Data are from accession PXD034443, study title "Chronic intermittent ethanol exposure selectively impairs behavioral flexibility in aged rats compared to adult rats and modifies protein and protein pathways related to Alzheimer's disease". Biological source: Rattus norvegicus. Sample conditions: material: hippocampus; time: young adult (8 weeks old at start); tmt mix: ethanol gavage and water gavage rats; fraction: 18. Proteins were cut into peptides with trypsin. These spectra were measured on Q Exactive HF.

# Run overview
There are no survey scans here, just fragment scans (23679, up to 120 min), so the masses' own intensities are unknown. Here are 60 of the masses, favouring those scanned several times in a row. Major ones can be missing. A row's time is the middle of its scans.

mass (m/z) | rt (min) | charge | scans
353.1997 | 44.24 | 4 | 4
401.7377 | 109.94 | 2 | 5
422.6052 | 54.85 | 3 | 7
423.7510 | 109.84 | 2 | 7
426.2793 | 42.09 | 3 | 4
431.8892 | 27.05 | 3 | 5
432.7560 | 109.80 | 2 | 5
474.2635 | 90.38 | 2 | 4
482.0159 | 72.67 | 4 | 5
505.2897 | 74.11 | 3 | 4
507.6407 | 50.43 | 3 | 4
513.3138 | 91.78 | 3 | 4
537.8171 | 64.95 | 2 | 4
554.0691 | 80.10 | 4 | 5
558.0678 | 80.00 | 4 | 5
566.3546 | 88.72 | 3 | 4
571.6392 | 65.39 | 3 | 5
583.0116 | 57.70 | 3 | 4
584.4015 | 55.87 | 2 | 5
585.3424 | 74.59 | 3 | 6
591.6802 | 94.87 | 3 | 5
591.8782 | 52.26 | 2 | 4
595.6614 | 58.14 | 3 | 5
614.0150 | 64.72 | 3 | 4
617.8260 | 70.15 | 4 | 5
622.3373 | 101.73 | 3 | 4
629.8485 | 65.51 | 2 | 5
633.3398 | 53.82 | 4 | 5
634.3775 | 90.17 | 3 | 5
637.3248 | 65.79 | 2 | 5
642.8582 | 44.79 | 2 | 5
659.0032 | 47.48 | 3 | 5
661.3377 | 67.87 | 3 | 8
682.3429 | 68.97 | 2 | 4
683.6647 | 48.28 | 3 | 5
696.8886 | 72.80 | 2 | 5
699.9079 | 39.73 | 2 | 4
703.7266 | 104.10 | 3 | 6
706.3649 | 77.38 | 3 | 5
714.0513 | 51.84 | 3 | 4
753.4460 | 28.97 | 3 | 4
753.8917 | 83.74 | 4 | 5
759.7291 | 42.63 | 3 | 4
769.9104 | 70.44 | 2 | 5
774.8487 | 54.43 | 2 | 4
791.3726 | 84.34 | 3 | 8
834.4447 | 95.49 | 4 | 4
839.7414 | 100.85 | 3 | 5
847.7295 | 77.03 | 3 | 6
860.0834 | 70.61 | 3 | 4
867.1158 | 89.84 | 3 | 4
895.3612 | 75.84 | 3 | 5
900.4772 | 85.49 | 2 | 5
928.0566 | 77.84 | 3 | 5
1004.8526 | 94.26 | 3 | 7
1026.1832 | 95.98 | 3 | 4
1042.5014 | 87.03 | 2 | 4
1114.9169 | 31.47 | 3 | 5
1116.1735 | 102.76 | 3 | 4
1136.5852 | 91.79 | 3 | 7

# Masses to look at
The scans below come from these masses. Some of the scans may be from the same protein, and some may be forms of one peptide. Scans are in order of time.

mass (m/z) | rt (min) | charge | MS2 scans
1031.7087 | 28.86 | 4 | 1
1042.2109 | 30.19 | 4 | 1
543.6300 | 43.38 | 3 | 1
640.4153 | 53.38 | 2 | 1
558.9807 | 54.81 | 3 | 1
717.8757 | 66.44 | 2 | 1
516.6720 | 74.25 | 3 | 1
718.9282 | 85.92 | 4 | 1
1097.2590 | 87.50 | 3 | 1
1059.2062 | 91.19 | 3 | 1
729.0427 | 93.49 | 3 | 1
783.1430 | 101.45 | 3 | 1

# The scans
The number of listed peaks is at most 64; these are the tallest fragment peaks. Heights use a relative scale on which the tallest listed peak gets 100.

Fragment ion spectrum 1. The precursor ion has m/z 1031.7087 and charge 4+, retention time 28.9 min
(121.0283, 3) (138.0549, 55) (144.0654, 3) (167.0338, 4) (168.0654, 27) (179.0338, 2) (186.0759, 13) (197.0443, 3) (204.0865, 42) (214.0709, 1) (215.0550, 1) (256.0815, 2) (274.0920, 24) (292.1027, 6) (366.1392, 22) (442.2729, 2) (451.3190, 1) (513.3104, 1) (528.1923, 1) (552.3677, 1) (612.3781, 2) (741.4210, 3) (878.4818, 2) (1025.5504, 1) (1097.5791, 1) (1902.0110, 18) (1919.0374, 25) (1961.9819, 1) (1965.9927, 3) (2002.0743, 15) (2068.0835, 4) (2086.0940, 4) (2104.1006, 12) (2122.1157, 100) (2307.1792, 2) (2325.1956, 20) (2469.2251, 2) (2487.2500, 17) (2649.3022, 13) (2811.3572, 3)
Leading candidate: (tmtpro)-HAVEHFNN(HexNAc4Hex5NeuAc2)NTK(tmtpro), 90%
Protein: T-kininogen 1 (Map1, P01048) (or a close relative)
Peak identities:
| m/z | ion |
|---|---|
| 451.3190 | y1 |
| 552.3677 | y2 |
| 442.2729 | b1 |
| 513.3104 | b2 |
| 612.3781 | b3 |
| 741.4210 | b4 |
| 878.4818 | b5 |
| 1025.5504 | b6 |
| 138.0549 | ox HexNAc fragment |
| 144.0654 | ox HexNAc fragment |
| 168.0654 | ox HexNAc-2H2O |
| 186.0759 | ox HexNAc-H2O |
| 204.0865 | ox HexNAc |
| 274.0920 | ox NeuAc-H2O |
| 292.1027 | ox NeuAc |
| 366.1392 | ox HexHexNAc |
| 528.1923 | ox Hex2HexNAc |
| 1919.0374 | Y0 |
| 2122.1157 | Y1 |
| 2325.1956 | Y2 |
| 2487.2500 | Y3 |
| 2649.3022 | Y4 |
| 2811.3572 | Y5 |

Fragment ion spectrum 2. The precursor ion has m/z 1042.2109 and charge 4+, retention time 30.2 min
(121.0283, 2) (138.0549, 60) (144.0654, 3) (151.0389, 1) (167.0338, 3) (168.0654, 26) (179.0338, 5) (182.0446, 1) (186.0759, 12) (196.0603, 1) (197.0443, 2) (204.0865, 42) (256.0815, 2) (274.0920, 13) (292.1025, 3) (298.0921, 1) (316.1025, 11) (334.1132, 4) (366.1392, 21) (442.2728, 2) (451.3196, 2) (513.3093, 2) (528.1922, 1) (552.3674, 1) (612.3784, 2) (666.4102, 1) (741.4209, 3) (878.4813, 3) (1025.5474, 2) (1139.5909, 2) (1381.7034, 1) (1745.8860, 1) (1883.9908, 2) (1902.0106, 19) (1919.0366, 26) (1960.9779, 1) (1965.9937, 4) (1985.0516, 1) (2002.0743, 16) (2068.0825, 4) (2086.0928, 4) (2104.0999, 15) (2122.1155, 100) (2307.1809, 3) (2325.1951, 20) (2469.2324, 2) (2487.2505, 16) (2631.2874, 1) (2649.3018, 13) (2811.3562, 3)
Leading candidate: (tmtpro)-HAVEHFNN(HexNAc5Hex4NeuAc2)NTK(tmtpro) picked at isotope +1, 90%
Protein: T-kininogen 1 (Map1, P01048) (or a close relative)
Peak identities:
| m/z | ion |
|---|---|
| 451.3196 | y1 |
| 552.3674 | y2 |
| 666.4102 | y3 |
| 442.2728 | b1 |
| 513.3093 | b2 |
| 612.3784 | b3 |
| 741.4209 | b4 |
| 878.4813 | b5 |
| 1025.5474 | b6 |
| 1139.5909 | b7 |
| 138.0549 | ox HexNAc fragment |
| 144.0654 | ox HexNAc fragment |
| 168.0654 | ox HexNAc-2H2O |
| 186.0759 | ox HexNAc-H2O |
| 204.0865 | ox HexNAc |
| 274.0920 | ox NeuAc-H2O |
| 292.1025 | ox NeuAc |
| 366.1392 | ox HexHexNAc |
| 528.1922 | ox Hex2HexNAc |
| 1919.0366 | Y0 |
| 2122.1155 | Y1 |
| 2325.1951 | Y2 |
| 2487.2505 | Y3 |
| 2649.3018 | Y4 |
| 2811.3562 | Y5 |

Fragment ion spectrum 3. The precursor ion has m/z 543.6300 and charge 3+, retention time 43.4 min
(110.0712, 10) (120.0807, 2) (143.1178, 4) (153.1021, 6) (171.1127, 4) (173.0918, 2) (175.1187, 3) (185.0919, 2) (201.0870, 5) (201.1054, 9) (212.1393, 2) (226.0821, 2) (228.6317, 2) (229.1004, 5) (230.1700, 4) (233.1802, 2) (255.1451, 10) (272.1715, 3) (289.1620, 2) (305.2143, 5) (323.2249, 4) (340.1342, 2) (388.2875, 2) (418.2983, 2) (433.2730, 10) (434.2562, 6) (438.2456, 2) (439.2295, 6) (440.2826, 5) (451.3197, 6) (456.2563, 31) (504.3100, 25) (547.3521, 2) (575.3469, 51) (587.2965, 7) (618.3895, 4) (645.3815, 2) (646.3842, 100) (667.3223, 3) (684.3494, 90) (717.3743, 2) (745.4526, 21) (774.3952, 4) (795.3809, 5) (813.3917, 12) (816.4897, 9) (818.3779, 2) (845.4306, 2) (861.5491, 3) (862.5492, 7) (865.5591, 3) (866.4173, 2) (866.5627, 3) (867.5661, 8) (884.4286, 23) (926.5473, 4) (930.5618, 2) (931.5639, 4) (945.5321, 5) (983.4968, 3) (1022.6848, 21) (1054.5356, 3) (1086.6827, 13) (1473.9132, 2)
Leading candidate: (tmtpro)-QAAAVAEPMPSPR, 99%
Protein: SH3 and multiple ankyrin repeat domains protein 3 (Shank3, Q9JLU4)
Peak identities:
| m/z | ion |
|---|---|
| 175.1187 | y1 |
| 272.1715 | y2 |
| 456.2563 | y4 |
| 228.6317 | y4^2+ |
| 587.2965 | y5 |
| 684.3494 | y6 |
| 813.3917 | y7 |
| 884.4286 | y8 |
| 983.4968 | y9 |
| 1054.5356 | y10 |
| 433.2730 | b1 |
| 504.3100 | b2 |
| 575.3469 | b3 |
| 646.3842 | b4 |
| 745.4526 | b5 |
| 816.4897 | b6 |
| 945.5321 | b7 |
| 255.1451 | y2-NH3 |
| 438.2456 | y4-H2O |
| 439.2295 | y4-NH3 |
| 667.3223 | y6-NH3 |
| 795.3809 | y7-H2O |
| 866.4173 | y8-H2O |
| 547.3521 | a3 |
| 618.3895 | a4 |
| 143.1178 | internal AV-CO |
| 171.1127 | internal AV |
| 173.0918 | internal AE-CO |
| 185.0919 | internal PS |
| 201.0870 | internal AE |
| 201.1054 | internal PM-CO |
| 229.1004 | internal PM |
| 305.2143 | intact tag |

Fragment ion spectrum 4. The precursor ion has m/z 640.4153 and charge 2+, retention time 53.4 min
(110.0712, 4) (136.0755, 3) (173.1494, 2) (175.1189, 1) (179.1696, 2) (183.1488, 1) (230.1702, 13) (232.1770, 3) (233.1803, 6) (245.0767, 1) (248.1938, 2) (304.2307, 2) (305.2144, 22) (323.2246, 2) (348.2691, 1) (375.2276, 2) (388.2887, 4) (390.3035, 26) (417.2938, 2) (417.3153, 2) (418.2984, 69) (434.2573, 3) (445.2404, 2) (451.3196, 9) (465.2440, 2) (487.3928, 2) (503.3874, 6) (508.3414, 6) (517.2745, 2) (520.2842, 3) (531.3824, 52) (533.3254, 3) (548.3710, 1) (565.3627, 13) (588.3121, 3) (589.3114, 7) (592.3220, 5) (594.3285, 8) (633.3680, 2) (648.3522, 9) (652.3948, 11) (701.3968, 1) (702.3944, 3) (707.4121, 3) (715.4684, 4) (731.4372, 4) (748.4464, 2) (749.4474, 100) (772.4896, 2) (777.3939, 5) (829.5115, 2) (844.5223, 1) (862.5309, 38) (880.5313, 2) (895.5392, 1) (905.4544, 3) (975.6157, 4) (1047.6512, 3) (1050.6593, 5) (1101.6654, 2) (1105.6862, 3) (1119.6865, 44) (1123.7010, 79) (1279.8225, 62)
Leading candidate: (tmtpro)-ILPSGGK(tmtpro), 99%
Protein: Metabolism of cobalamin associated B (Mmab, A0ABK0L5G5)
Peak identities:
| m/z | ion |
|---|---|
| 451.3196 | y1 |
| 508.3414 | y2 |
| 565.3627 | y3 |
| 652.3948 | y4 |
| 749.4474 | y5 |
| 375.2276 | y5^2+ |
| 862.5309 | y6 |
| 418.2984 | b1 |
| 531.3824 | b2 |
| 715.4684 | b4 |
| 772.4896 | b5 |
| 829.5115 | b6 |
| 731.4372 | y5-H2O |
| 844.5223 | y6-H2O |
| 390.3035 | a1 |
| 503.3874 | a2 |
| 1279.8225 | p |
| 305.2144 | intact tag |

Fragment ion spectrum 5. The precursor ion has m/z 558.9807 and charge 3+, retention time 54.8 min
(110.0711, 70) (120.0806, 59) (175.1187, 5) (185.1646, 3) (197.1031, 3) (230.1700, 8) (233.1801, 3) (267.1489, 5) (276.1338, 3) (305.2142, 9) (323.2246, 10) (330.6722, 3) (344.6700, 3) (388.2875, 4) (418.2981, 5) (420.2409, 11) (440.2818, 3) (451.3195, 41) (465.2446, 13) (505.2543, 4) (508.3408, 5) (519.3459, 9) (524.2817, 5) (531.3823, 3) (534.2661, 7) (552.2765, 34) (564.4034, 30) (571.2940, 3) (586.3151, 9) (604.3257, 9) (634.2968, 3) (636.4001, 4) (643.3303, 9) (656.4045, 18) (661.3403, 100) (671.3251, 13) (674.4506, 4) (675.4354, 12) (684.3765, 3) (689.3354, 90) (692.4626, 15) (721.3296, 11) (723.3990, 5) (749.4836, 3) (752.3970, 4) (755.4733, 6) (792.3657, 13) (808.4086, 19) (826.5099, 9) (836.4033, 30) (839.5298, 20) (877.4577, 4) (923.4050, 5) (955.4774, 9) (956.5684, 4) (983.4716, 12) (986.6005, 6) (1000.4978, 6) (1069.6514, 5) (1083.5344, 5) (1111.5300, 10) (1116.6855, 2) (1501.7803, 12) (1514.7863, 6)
Leading candidate: (tmtpro)-C(cam)SHFFQLK(tmtpro), 99%
Protein: C-Jun-amino-terminal kinase-interacting protein 1 (Mapk8ip1, Q9R237)
Peak identities:
| m/z | ion |
|---|---|
| 451.3195 | y1 |
| 564.4034 | y2 |
| 692.4626 | y3 |
| 839.5298 | y4 |
| 986.6005 | y5 |
| 465.2446 | b1 |
| 552.2765 | b2 |
| 689.3354 | b3 |
| 836.4033 | b4 |
| 983.4716 | b5 |
| 1111.5300 | b6 |
| 674.4506 | y3-H2O |
| 675.4354 | y3-NH3 |
| 534.2661 | b2-H2O |
| 671.3251 | b3-H2O |
| 524.2817 | a2 |
| 661.3403 | a3 |
| 808.4086 | a4 |
| 955.4774 | a5 |
| 1083.5344 | a6 |
| 276.1338 | internal FQ |
| 110.0711 | H immonium |
| 120.0806 | F immonium |
| 305.2142 | intact tag |

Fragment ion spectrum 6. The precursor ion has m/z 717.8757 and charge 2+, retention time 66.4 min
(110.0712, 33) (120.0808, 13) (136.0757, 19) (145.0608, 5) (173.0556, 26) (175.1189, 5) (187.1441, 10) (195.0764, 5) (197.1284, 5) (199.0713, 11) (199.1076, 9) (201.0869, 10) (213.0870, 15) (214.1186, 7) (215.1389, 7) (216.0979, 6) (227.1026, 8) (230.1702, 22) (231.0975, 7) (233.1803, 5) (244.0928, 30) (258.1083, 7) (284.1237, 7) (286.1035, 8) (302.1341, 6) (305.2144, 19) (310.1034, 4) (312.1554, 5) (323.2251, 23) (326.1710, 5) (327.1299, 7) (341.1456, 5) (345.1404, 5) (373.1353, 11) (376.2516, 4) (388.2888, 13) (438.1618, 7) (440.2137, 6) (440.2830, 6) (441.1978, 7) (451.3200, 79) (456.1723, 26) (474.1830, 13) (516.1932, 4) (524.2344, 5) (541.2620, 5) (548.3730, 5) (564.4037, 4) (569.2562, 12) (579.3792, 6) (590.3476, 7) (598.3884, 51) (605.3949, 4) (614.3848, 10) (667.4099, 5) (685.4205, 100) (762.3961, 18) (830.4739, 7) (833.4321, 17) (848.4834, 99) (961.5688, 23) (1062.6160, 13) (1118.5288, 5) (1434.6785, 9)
Leading candidate: DGAETLYSFK(tmtpro), 99%
Protein: T-kininogen 1 (Map1, P01048) (or a close relative)
Peak identities:
| m/z | ion |
|---|---|
| 451.3200 | y1 |
| 598.3884 | y2 |
| 685.4205 | y3 |
| 848.4834 | y4 |
| 961.5688 | y5 |
| 1062.6160 | y6 |
| 173.0556 | b2 |
| 244.0928 | b3 |
| 373.1353 | b4 |
| 474.1830 | b5 |
| 667.4099 | y3-H2O |
| 830.4739 | y4-H2O |
| 456.1723 | b5-H2O |
| 569.2562 | b6-H2O |
| 145.0608 | a2 |
| 216.0979 | a3 |
| 345.1404 | a4 |
| 187.1441 | internal TL-CO |
| 197.1284 | internal TL-H2O |
| 201.0869 | internal AE |
| 213.0870 | internal ET-H2O |
| 215.1389 | internal TL |
| 231.0975 | internal ET |
| 258.1083 | internal GAE |
| 284.1237 | internal AET-H2O |
| 302.1341 | internal AET |
| 120.0808 | F immonium |
| 136.0757 | Y immonium |
| 305.2144 | intact tag |

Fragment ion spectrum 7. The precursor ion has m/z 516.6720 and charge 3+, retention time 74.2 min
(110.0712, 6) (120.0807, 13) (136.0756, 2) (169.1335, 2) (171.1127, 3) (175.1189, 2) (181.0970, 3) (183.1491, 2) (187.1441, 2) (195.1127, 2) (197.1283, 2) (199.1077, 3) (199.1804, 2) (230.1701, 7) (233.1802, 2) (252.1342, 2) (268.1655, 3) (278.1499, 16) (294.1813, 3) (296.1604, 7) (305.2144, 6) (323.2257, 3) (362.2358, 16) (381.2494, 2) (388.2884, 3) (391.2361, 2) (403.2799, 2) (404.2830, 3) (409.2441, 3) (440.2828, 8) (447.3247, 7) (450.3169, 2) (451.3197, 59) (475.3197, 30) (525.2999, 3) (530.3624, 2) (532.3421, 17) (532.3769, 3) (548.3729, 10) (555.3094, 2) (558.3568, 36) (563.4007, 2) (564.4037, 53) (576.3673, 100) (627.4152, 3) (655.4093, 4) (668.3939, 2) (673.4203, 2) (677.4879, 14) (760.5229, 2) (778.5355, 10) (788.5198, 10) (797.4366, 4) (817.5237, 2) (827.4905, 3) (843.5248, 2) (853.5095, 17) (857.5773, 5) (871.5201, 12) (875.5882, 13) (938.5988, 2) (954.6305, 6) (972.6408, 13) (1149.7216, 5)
Leading candidate: (tmtpro)-GLTPPTILK(tmtpro), 99%
Protein: SH3 and multiple ankyrin repeat domains protein 3 (Shank3, Q9JLU4)
Peak identities:
| m/z | ion |
|---|---|
| 451.3197 | y1 |
| 564.4037 | y2 |
| 677.4879 | y3 |
| 778.5355 | y4 |
| 875.5882 | y5 |
| 972.6408 | y6 |
| 362.2358 | b1 |
| 475.3197 | b2 |
| 576.3673 | b3 |
| 673.4203 | b4 |
| 871.5201 | b6 |
| 760.5229 | y4-H2O |
| 857.5773 | y5-H2O |
| 954.6305 | y6-H2O |
| 558.3568 | b3-H2O |
| 655.4093 | b4-H2O |
| 853.5095 | b6-H2O |
| 447.3247 | a2 |
| 548.3729 | a3 |
| 843.5248 | a6 |
| 171.1127 | internal TP-CO |
| 181.0970 | internal TP-H2O |
| 195.1127 | internal PP |
| 199.1077 | internal TP |
| 278.1499 | internal TPP-H2O |
| 296.1604 | internal TPP |
| 409.2441 | internal LTPP |
| 305.2144 | intact tag |

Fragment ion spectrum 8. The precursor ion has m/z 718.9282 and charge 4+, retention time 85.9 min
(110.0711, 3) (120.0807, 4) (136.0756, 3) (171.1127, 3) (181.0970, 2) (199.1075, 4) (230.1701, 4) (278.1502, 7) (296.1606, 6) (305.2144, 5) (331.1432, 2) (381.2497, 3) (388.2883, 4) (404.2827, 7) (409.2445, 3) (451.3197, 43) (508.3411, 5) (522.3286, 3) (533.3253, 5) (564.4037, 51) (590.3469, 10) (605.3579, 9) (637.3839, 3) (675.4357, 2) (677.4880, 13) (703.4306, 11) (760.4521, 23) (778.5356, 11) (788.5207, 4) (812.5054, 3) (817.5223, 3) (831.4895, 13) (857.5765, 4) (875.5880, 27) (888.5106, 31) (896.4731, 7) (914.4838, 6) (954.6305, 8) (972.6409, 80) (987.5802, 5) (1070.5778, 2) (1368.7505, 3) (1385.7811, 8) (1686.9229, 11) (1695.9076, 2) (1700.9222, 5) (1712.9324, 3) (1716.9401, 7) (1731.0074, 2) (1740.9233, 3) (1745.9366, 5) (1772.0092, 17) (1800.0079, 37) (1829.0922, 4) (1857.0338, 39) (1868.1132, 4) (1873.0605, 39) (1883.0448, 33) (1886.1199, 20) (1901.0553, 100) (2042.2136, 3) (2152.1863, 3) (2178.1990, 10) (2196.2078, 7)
Compared with scan 7, the neutral mass is about 1324.69 Da heavier. The peaks in common include scan 7's y1, y2, y3, y4, y5 and y6. Shifted by that mass: scan 7's b1 to 1686.9229 (b16 here), b2 to 1800.0079 (b17 here), b3 to 1901.0553 (b18 here), b6 to 2196.2078 (b21 here).
Leading candidate: (tmtpro)-VEGLGAGVGGAGRPFGLTPPTILK(tmtpro), 99%
Protein: SH3 and multiple ankyrin repeat domains protein 3 (Shank3, Q9JLU4)
Peak identities:
| m/z | ion |
|---|---|
| 451.3197 | y1 |
| 564.4037 | y2 |
| 677.4880 | y3 |
| 778.5356 | y4 |
| 875.5880 | y5 |
| 972.6409 | y6 |
| 1829.0922 | y15 |
| 1886.1199 | y16 |
| 2042.2136 | y18 |
| 404.2827 | b1 |
| 533.3253 | b2 |
| 590.3469 | b3 |
| 703.4306 | b4 |
| 760.4521 | b5 |
| 831.4895 | b6 |
| 888.5106 | b7 |
| 987.5802 | b8 |
| 1385.7811 | b13 |
| 1686.9229 | b16 |
| 1800.0079 | b17 |
| 1901.0553 | b18 |
| 2196.2078 | b21 |
| 857.5765 | y5-H2O |
| 954.6305 | y6-H2O |
| 1868.1132 | y16-H2O |
| 1368.7505 | b13-NH3 |
| 1883.0448 | b18-H2O |
| 2178.1990 | b21-H2O |
| 675.4357 | a4 |
| 1772.0092 | a17 |
| 1873.0605 | a18 |
| 171.1127 | internal GL |
| 181.0970 | internal TP-H2O |
| 199.1075 | internal TP |
| 278.1502 | internal TPP-H2O |
| 296.1606 | internal TPP |
| 409.2445 | internal LTPP |
| 522.3286 | internal PPTIL |
| 120.0807 | F immonium |
| 305.2144 | intact tag |

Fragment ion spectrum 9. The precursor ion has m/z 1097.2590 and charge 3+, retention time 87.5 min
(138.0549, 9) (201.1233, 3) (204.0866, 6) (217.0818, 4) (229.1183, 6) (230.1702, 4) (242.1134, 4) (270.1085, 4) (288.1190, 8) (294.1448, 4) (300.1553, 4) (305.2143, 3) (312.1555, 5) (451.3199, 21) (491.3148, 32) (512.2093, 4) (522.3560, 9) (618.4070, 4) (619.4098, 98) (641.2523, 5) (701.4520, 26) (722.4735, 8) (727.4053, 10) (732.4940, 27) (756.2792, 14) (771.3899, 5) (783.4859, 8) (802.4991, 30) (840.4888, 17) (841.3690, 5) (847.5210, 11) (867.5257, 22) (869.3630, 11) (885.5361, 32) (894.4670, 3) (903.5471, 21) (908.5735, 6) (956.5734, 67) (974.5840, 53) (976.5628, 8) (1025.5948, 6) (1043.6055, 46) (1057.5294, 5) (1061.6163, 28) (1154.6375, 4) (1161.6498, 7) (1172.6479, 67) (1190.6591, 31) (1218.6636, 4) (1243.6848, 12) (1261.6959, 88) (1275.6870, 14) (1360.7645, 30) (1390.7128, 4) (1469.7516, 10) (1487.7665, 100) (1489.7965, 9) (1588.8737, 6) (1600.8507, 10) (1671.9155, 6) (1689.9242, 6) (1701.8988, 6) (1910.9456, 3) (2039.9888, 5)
Leading candidate: (tmtpro)-SVPLTTASEAVEVTLPDGGGQEDLPAK(tmtpro), 99%
Protein: Transforming, acidic coiled-coil containing protein 2 (Tacc2, A0A0G2K598)
Peak identities:
| m/z | ion |
|---|---|
| 451.3199 | y1 |
| 522.3560 | y2 |
| 619.4098 | y3 |
| 732.4940 | y4 |
| 847.5210 | y5 |
| 976.5628 | y6 |
| 1161.6498 | y8 |
| 1218.6636 | y9 |
| 1275.6870 | y10 |
| 1390.7128 | y11 |
| 1487.7665 | y12 |
| 1600.8507 | y13 |
| 1701.8988 | y14 |
| 491.3148 | b2 |
| 701.4520 | b4 |
| 802.4991 | b5 |
| 903.5471 | b6 |
| 974.5840 | b7 |
| 1061.6163 | b8 |
| 1190.6591 | b9 |
| 1261.6959 | b10 |
| 1360.7645 | b11 |
| 1489.7965 | b12 |
| 1588.8737 | b13 |
| 1689.9242 | b14 |
| 1469.7516 | y12-H2O |
| 885.5361 | b6-H2O |
| 956.5734 | b7-H2O |
| 1043.6055 | b8-H2O |
| 1172.6479 | b9-H2O |
| 1243.6848 | b10-H2O |
| 1671.9155 | b14-H2O |
| 201.1233 | internal VT |
| 217.0818 | internal SE |
| 229.1183 | internal VE |
| 270.1085 | internal PDG |
| 288.1190 | internal ASE |
| 300.1553 | internal EAV |
| 512.2093 | internal PDGGGQ |
| 305.2143 | intact tag |

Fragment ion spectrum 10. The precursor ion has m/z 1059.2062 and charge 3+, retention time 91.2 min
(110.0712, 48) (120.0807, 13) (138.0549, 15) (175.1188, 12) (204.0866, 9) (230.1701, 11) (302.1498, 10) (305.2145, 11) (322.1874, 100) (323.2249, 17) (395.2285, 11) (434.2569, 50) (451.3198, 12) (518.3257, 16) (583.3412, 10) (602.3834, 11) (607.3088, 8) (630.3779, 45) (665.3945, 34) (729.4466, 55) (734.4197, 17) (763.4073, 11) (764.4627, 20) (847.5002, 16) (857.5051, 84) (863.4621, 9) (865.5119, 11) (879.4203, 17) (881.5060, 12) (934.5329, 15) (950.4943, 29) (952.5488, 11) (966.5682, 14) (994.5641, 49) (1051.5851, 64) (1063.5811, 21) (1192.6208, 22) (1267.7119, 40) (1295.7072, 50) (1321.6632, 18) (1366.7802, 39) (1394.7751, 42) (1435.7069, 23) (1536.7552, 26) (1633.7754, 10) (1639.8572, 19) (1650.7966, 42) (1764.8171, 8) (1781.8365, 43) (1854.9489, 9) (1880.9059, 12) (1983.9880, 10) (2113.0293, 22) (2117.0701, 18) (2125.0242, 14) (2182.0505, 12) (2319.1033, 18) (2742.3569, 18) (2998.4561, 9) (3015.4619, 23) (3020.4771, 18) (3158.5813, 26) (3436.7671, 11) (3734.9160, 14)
Leading candidate: (tmtpro)-EPVVQHGPFVMNTNEEISEAILDFR, 99%
Protein: Pirin (Pir, Q5M827)
Peak identities:
| m/z | ion |
|---|---|
| 175.1188 | y1 |
| 322.1874 | y2 |
| 734.4197 | y6 |
| 863.4621 | y7 |
| 950.4943 | y8 |
| 1063.5811 | y9 |
| 1192.6208 | y10 |
| 1321.6632 | y11 |
| 1435.7069 | y12 |
| 1536.7552 | y13 |
| 1650.7966 | y14 |
| 1781.8365 | y15 |
| 1880.9059 | y16 |
| 2125.0242 | y18 |
| 2182.0505 | y19 |
| 2319.1033 | y20 |
| 2742.3569 | y24 |
| 434.2569 | b1 |
| 630.3779 | b3 |
| 729.4466 | b4 |
| 857.5051 | b5 |
| 994.5641 | b6 |
| 1051.5851 | b7 |
| 1295.7072 | b9 |
| 1394.7751 | b10 |
| 763.4073 | b11^2+ |
| 1639.8572 | b12 |
| 1854.9489 | b14 |
| 1983.9880 | b15 |
| 2113.0293 | b16 |
| 1633.7754 | y14-NH3 |
| 1764.8171 | y15-NH3 |
| 602.3834 | a3 |
| 966.5682 | a6 |
| 1267.7119 | a9 |
| 1366.7802 | a10 |
| 302.1498 | internal GPF |
| 110.0712 | H immonium |
| 120.0807 | F immonium |
| 305.2145 | intact tag |

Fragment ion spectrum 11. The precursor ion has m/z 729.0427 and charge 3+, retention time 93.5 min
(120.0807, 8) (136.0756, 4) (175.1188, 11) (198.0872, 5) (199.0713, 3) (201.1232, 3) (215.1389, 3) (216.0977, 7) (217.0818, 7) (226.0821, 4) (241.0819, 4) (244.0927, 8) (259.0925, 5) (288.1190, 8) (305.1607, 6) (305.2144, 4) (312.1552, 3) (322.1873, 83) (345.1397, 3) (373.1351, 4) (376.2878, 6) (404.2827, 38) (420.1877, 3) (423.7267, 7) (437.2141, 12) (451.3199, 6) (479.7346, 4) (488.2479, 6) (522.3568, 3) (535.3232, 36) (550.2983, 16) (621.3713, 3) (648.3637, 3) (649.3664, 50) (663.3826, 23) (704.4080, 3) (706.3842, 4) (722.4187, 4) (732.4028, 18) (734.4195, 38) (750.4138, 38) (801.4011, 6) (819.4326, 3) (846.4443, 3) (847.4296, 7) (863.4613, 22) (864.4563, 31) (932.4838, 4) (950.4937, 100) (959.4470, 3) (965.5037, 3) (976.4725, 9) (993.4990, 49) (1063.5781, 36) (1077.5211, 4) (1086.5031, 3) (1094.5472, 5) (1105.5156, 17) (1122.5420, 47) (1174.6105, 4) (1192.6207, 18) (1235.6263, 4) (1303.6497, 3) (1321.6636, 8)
Compared with scan 10, the neutral mass is about 990.49 Da lighter. Shared peaks include scan 10's y1, y2, y6, y7, y8, y9, y10 and y11. Shifted by that mass: that scan's b10 to 404.2827 (b1 here), b12 to 649.3664 (b3 here), b14 to 864.4563 (b5 here), b15 to 993.4990 (b6 here), b16 to 1122.5420 (b7 here).
Leading candidate: (tmtpro)-VMNTNEEISEAILDFR, 99%
Protein: Pirin (Pir, Q5M827)
Peak identities:
| m/z | ion |
|---|---|
| 175.1188 | y1 |
| 322.1873 | y2 |
| 437.2141 | y3 |
| 550.2983 | y4 |
| 663.3826 | y5 |
| 734.4195 | y6 |
| 863.4613 | y7 |
| 950.4937 | y8 |
| 1063.5781 | y9 |
| 1192.6207 | y10 |
| 1321.6636 | y11 |
| 404.2827 | b1 |
| 535.3232 | b2 |
| 649.3664 | b3 |
| 750.4138 | b4 |
| 864.4563 | b5 |
| 993.4990 | b6 |
| 1122.5420 | b7 |
| 1235.6263 | b8 |
| 305.1607 | y2-NH3 |
| 420.1877 | y3-NH3 |
| 932.4838 | y8-H2O |
| 1174.6105 | y10-H2O |
| 1303.6497 | y11-H2O |
| 732.4028 | b4-H2O |
| 846.4443 | b5-H2O |
| 847.4296 | b5-NH3 |
| 976.4725 | b6-NH3 |
| 1105.5156 | b7-NH3 |
| 376.2878 | a1 |
| 621.3713 | a3 |
| 722.4187 | a4 |
| 965.5037 | a6 |
| 1094.5472 | a7 |
| 198.0872 | internal NT-H2O |
| 199.0713 | internal SE-H2O |
| 201.1232 | internal IS |
| 216.0977 | internal NT |
| 217.0818 | internal SE |
| 226.0821 | internal NE-H2O |
| 241.0819 | internal EE-H2O |
| 244.0927 | internal NE |
| 259.0925 | internal EE |
| 288.1190 | internal SEA |
| 345.1397 | internal TNE |
| 373.1351 | internal NEE |
| 120.0807 | F immonium |
| 305.2144 | intact tag |

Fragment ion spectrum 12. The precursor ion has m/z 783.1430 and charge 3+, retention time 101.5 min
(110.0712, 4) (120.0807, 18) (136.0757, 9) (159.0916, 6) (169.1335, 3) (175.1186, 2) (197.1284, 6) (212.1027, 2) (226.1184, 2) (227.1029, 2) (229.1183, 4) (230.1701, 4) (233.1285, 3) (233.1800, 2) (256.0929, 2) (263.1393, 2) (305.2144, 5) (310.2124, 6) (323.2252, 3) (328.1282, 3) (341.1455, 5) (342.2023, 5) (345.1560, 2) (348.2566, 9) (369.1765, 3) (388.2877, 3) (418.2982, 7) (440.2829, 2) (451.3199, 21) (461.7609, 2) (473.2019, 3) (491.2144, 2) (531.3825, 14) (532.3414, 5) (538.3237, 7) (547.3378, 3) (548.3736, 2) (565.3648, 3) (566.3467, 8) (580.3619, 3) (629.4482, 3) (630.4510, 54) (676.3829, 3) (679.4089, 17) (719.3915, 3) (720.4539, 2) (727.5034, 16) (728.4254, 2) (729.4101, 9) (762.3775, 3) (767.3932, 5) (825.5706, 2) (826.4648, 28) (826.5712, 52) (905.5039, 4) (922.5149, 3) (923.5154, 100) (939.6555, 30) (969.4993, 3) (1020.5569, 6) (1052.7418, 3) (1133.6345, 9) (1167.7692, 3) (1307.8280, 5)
Leading candidate: (tmtpro)-LIVPVLLDASVPPYDK(tmtpro), 99%
Protein: Syntaxin-binding protein 2 (Stxbp2, Q62753)
Peak identities:
| m/z | ion |
|---|---|
| 451.3199 | y1 |
| 566.3467 | y2 |
| 729.4101 | y3 |
| 826.4648 | y4 |
| 923.5154 | y5 |
| 418.2982 | b1 |
| 531.3825 | b2 |
| 630.4510 | b3 |
| 727.5034 | b4 |
| 826.5712 | b5 |
| 939.6555 | b6 |
| 1052.7418 | b7 |
| 1167.7692 | b8 |
| 905.5039 | y5-H2O |
| 1307.8280 | b10-H2O |
| 169.1335 | internal VP-CO |
| 197.1284 | internal VP |
| 229.1183 | internal LD |
| 310.2124 | internal IVP |
| 342.2023 | internal LLD |
| 473.2019 | internal PPYD |
| 538.3237 | internal PVLLD |
| 136.0757 | Y immonium |
| 305.2144 | intact tag |

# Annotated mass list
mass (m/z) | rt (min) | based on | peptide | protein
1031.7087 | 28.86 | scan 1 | (tmtpro)-HAVEHFNN(HexNAc4Hex5NeuAc2)NTK(tmtpro) | Map1 (or a close relative)
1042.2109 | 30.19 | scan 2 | (tmtpro)-HAVEHFNN(HexNAc5Hex4NeuAc2)NTK(tmtpro) picked at isotope +1 | Map1 (or a close relative)
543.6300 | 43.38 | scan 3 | (tmtpro)-QAAAVAEPMPSPR | Shank3
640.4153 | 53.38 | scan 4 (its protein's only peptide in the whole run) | (tmtpro)-ILPSGGK(tmtpro) | Mmab (rests on one peptide)
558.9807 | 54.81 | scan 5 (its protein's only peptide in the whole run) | (tmtpro)-C(cam)SHFFQLK(tmtpro) | Mapk8ip1 (rests on one peptide)
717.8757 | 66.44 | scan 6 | DGAETLYSFK(tmtpro) | Map1 (or a close relative)
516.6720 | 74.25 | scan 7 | (tmtpro)-GLTPPTILK(tmtpro) | Shank3
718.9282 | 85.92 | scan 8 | (tmtpro)-VEGLGAGVGGAGRPFGLTPPTILK(tmtpro) | Shank3
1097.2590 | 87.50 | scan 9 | (tmtpro)-SVPLTTASEAVEVTLPDGGGQEDLPAK(tmtpro) | Tacc2
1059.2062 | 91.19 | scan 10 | (tmtpro)-EPVVQHGPFVMNTNEEISEAILDFR | Pir
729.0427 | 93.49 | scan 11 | (tmtpro)-VMNTNEEISEAILDFR | Pir
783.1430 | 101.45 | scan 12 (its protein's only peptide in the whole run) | (tmtpro)-LIVPVLLDASVPPYDK(tmtpro) | Stxbp2 (rests on one peptide)

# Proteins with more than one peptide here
- Scans 1, 2 and 6: 2 peptides of T-kininogen 1 (Map1, P01048). These scans cover residues 66-75 and 161-171 of its 430 residues. Each could also come from a close relative.
- Scans 3, 7 and 8: 3 peptides of SH3 and multiple ankyrin repeat domains protein 3 (Shank3, Q9JLU4). These scans cover residues 1244-1256 and 1597-1620 of its 1740 residues.
- Scans 10 and 11: 2 peptides of Pirin (Pir, Q5M827). These scans cover residues 248-272 of its 291 residues.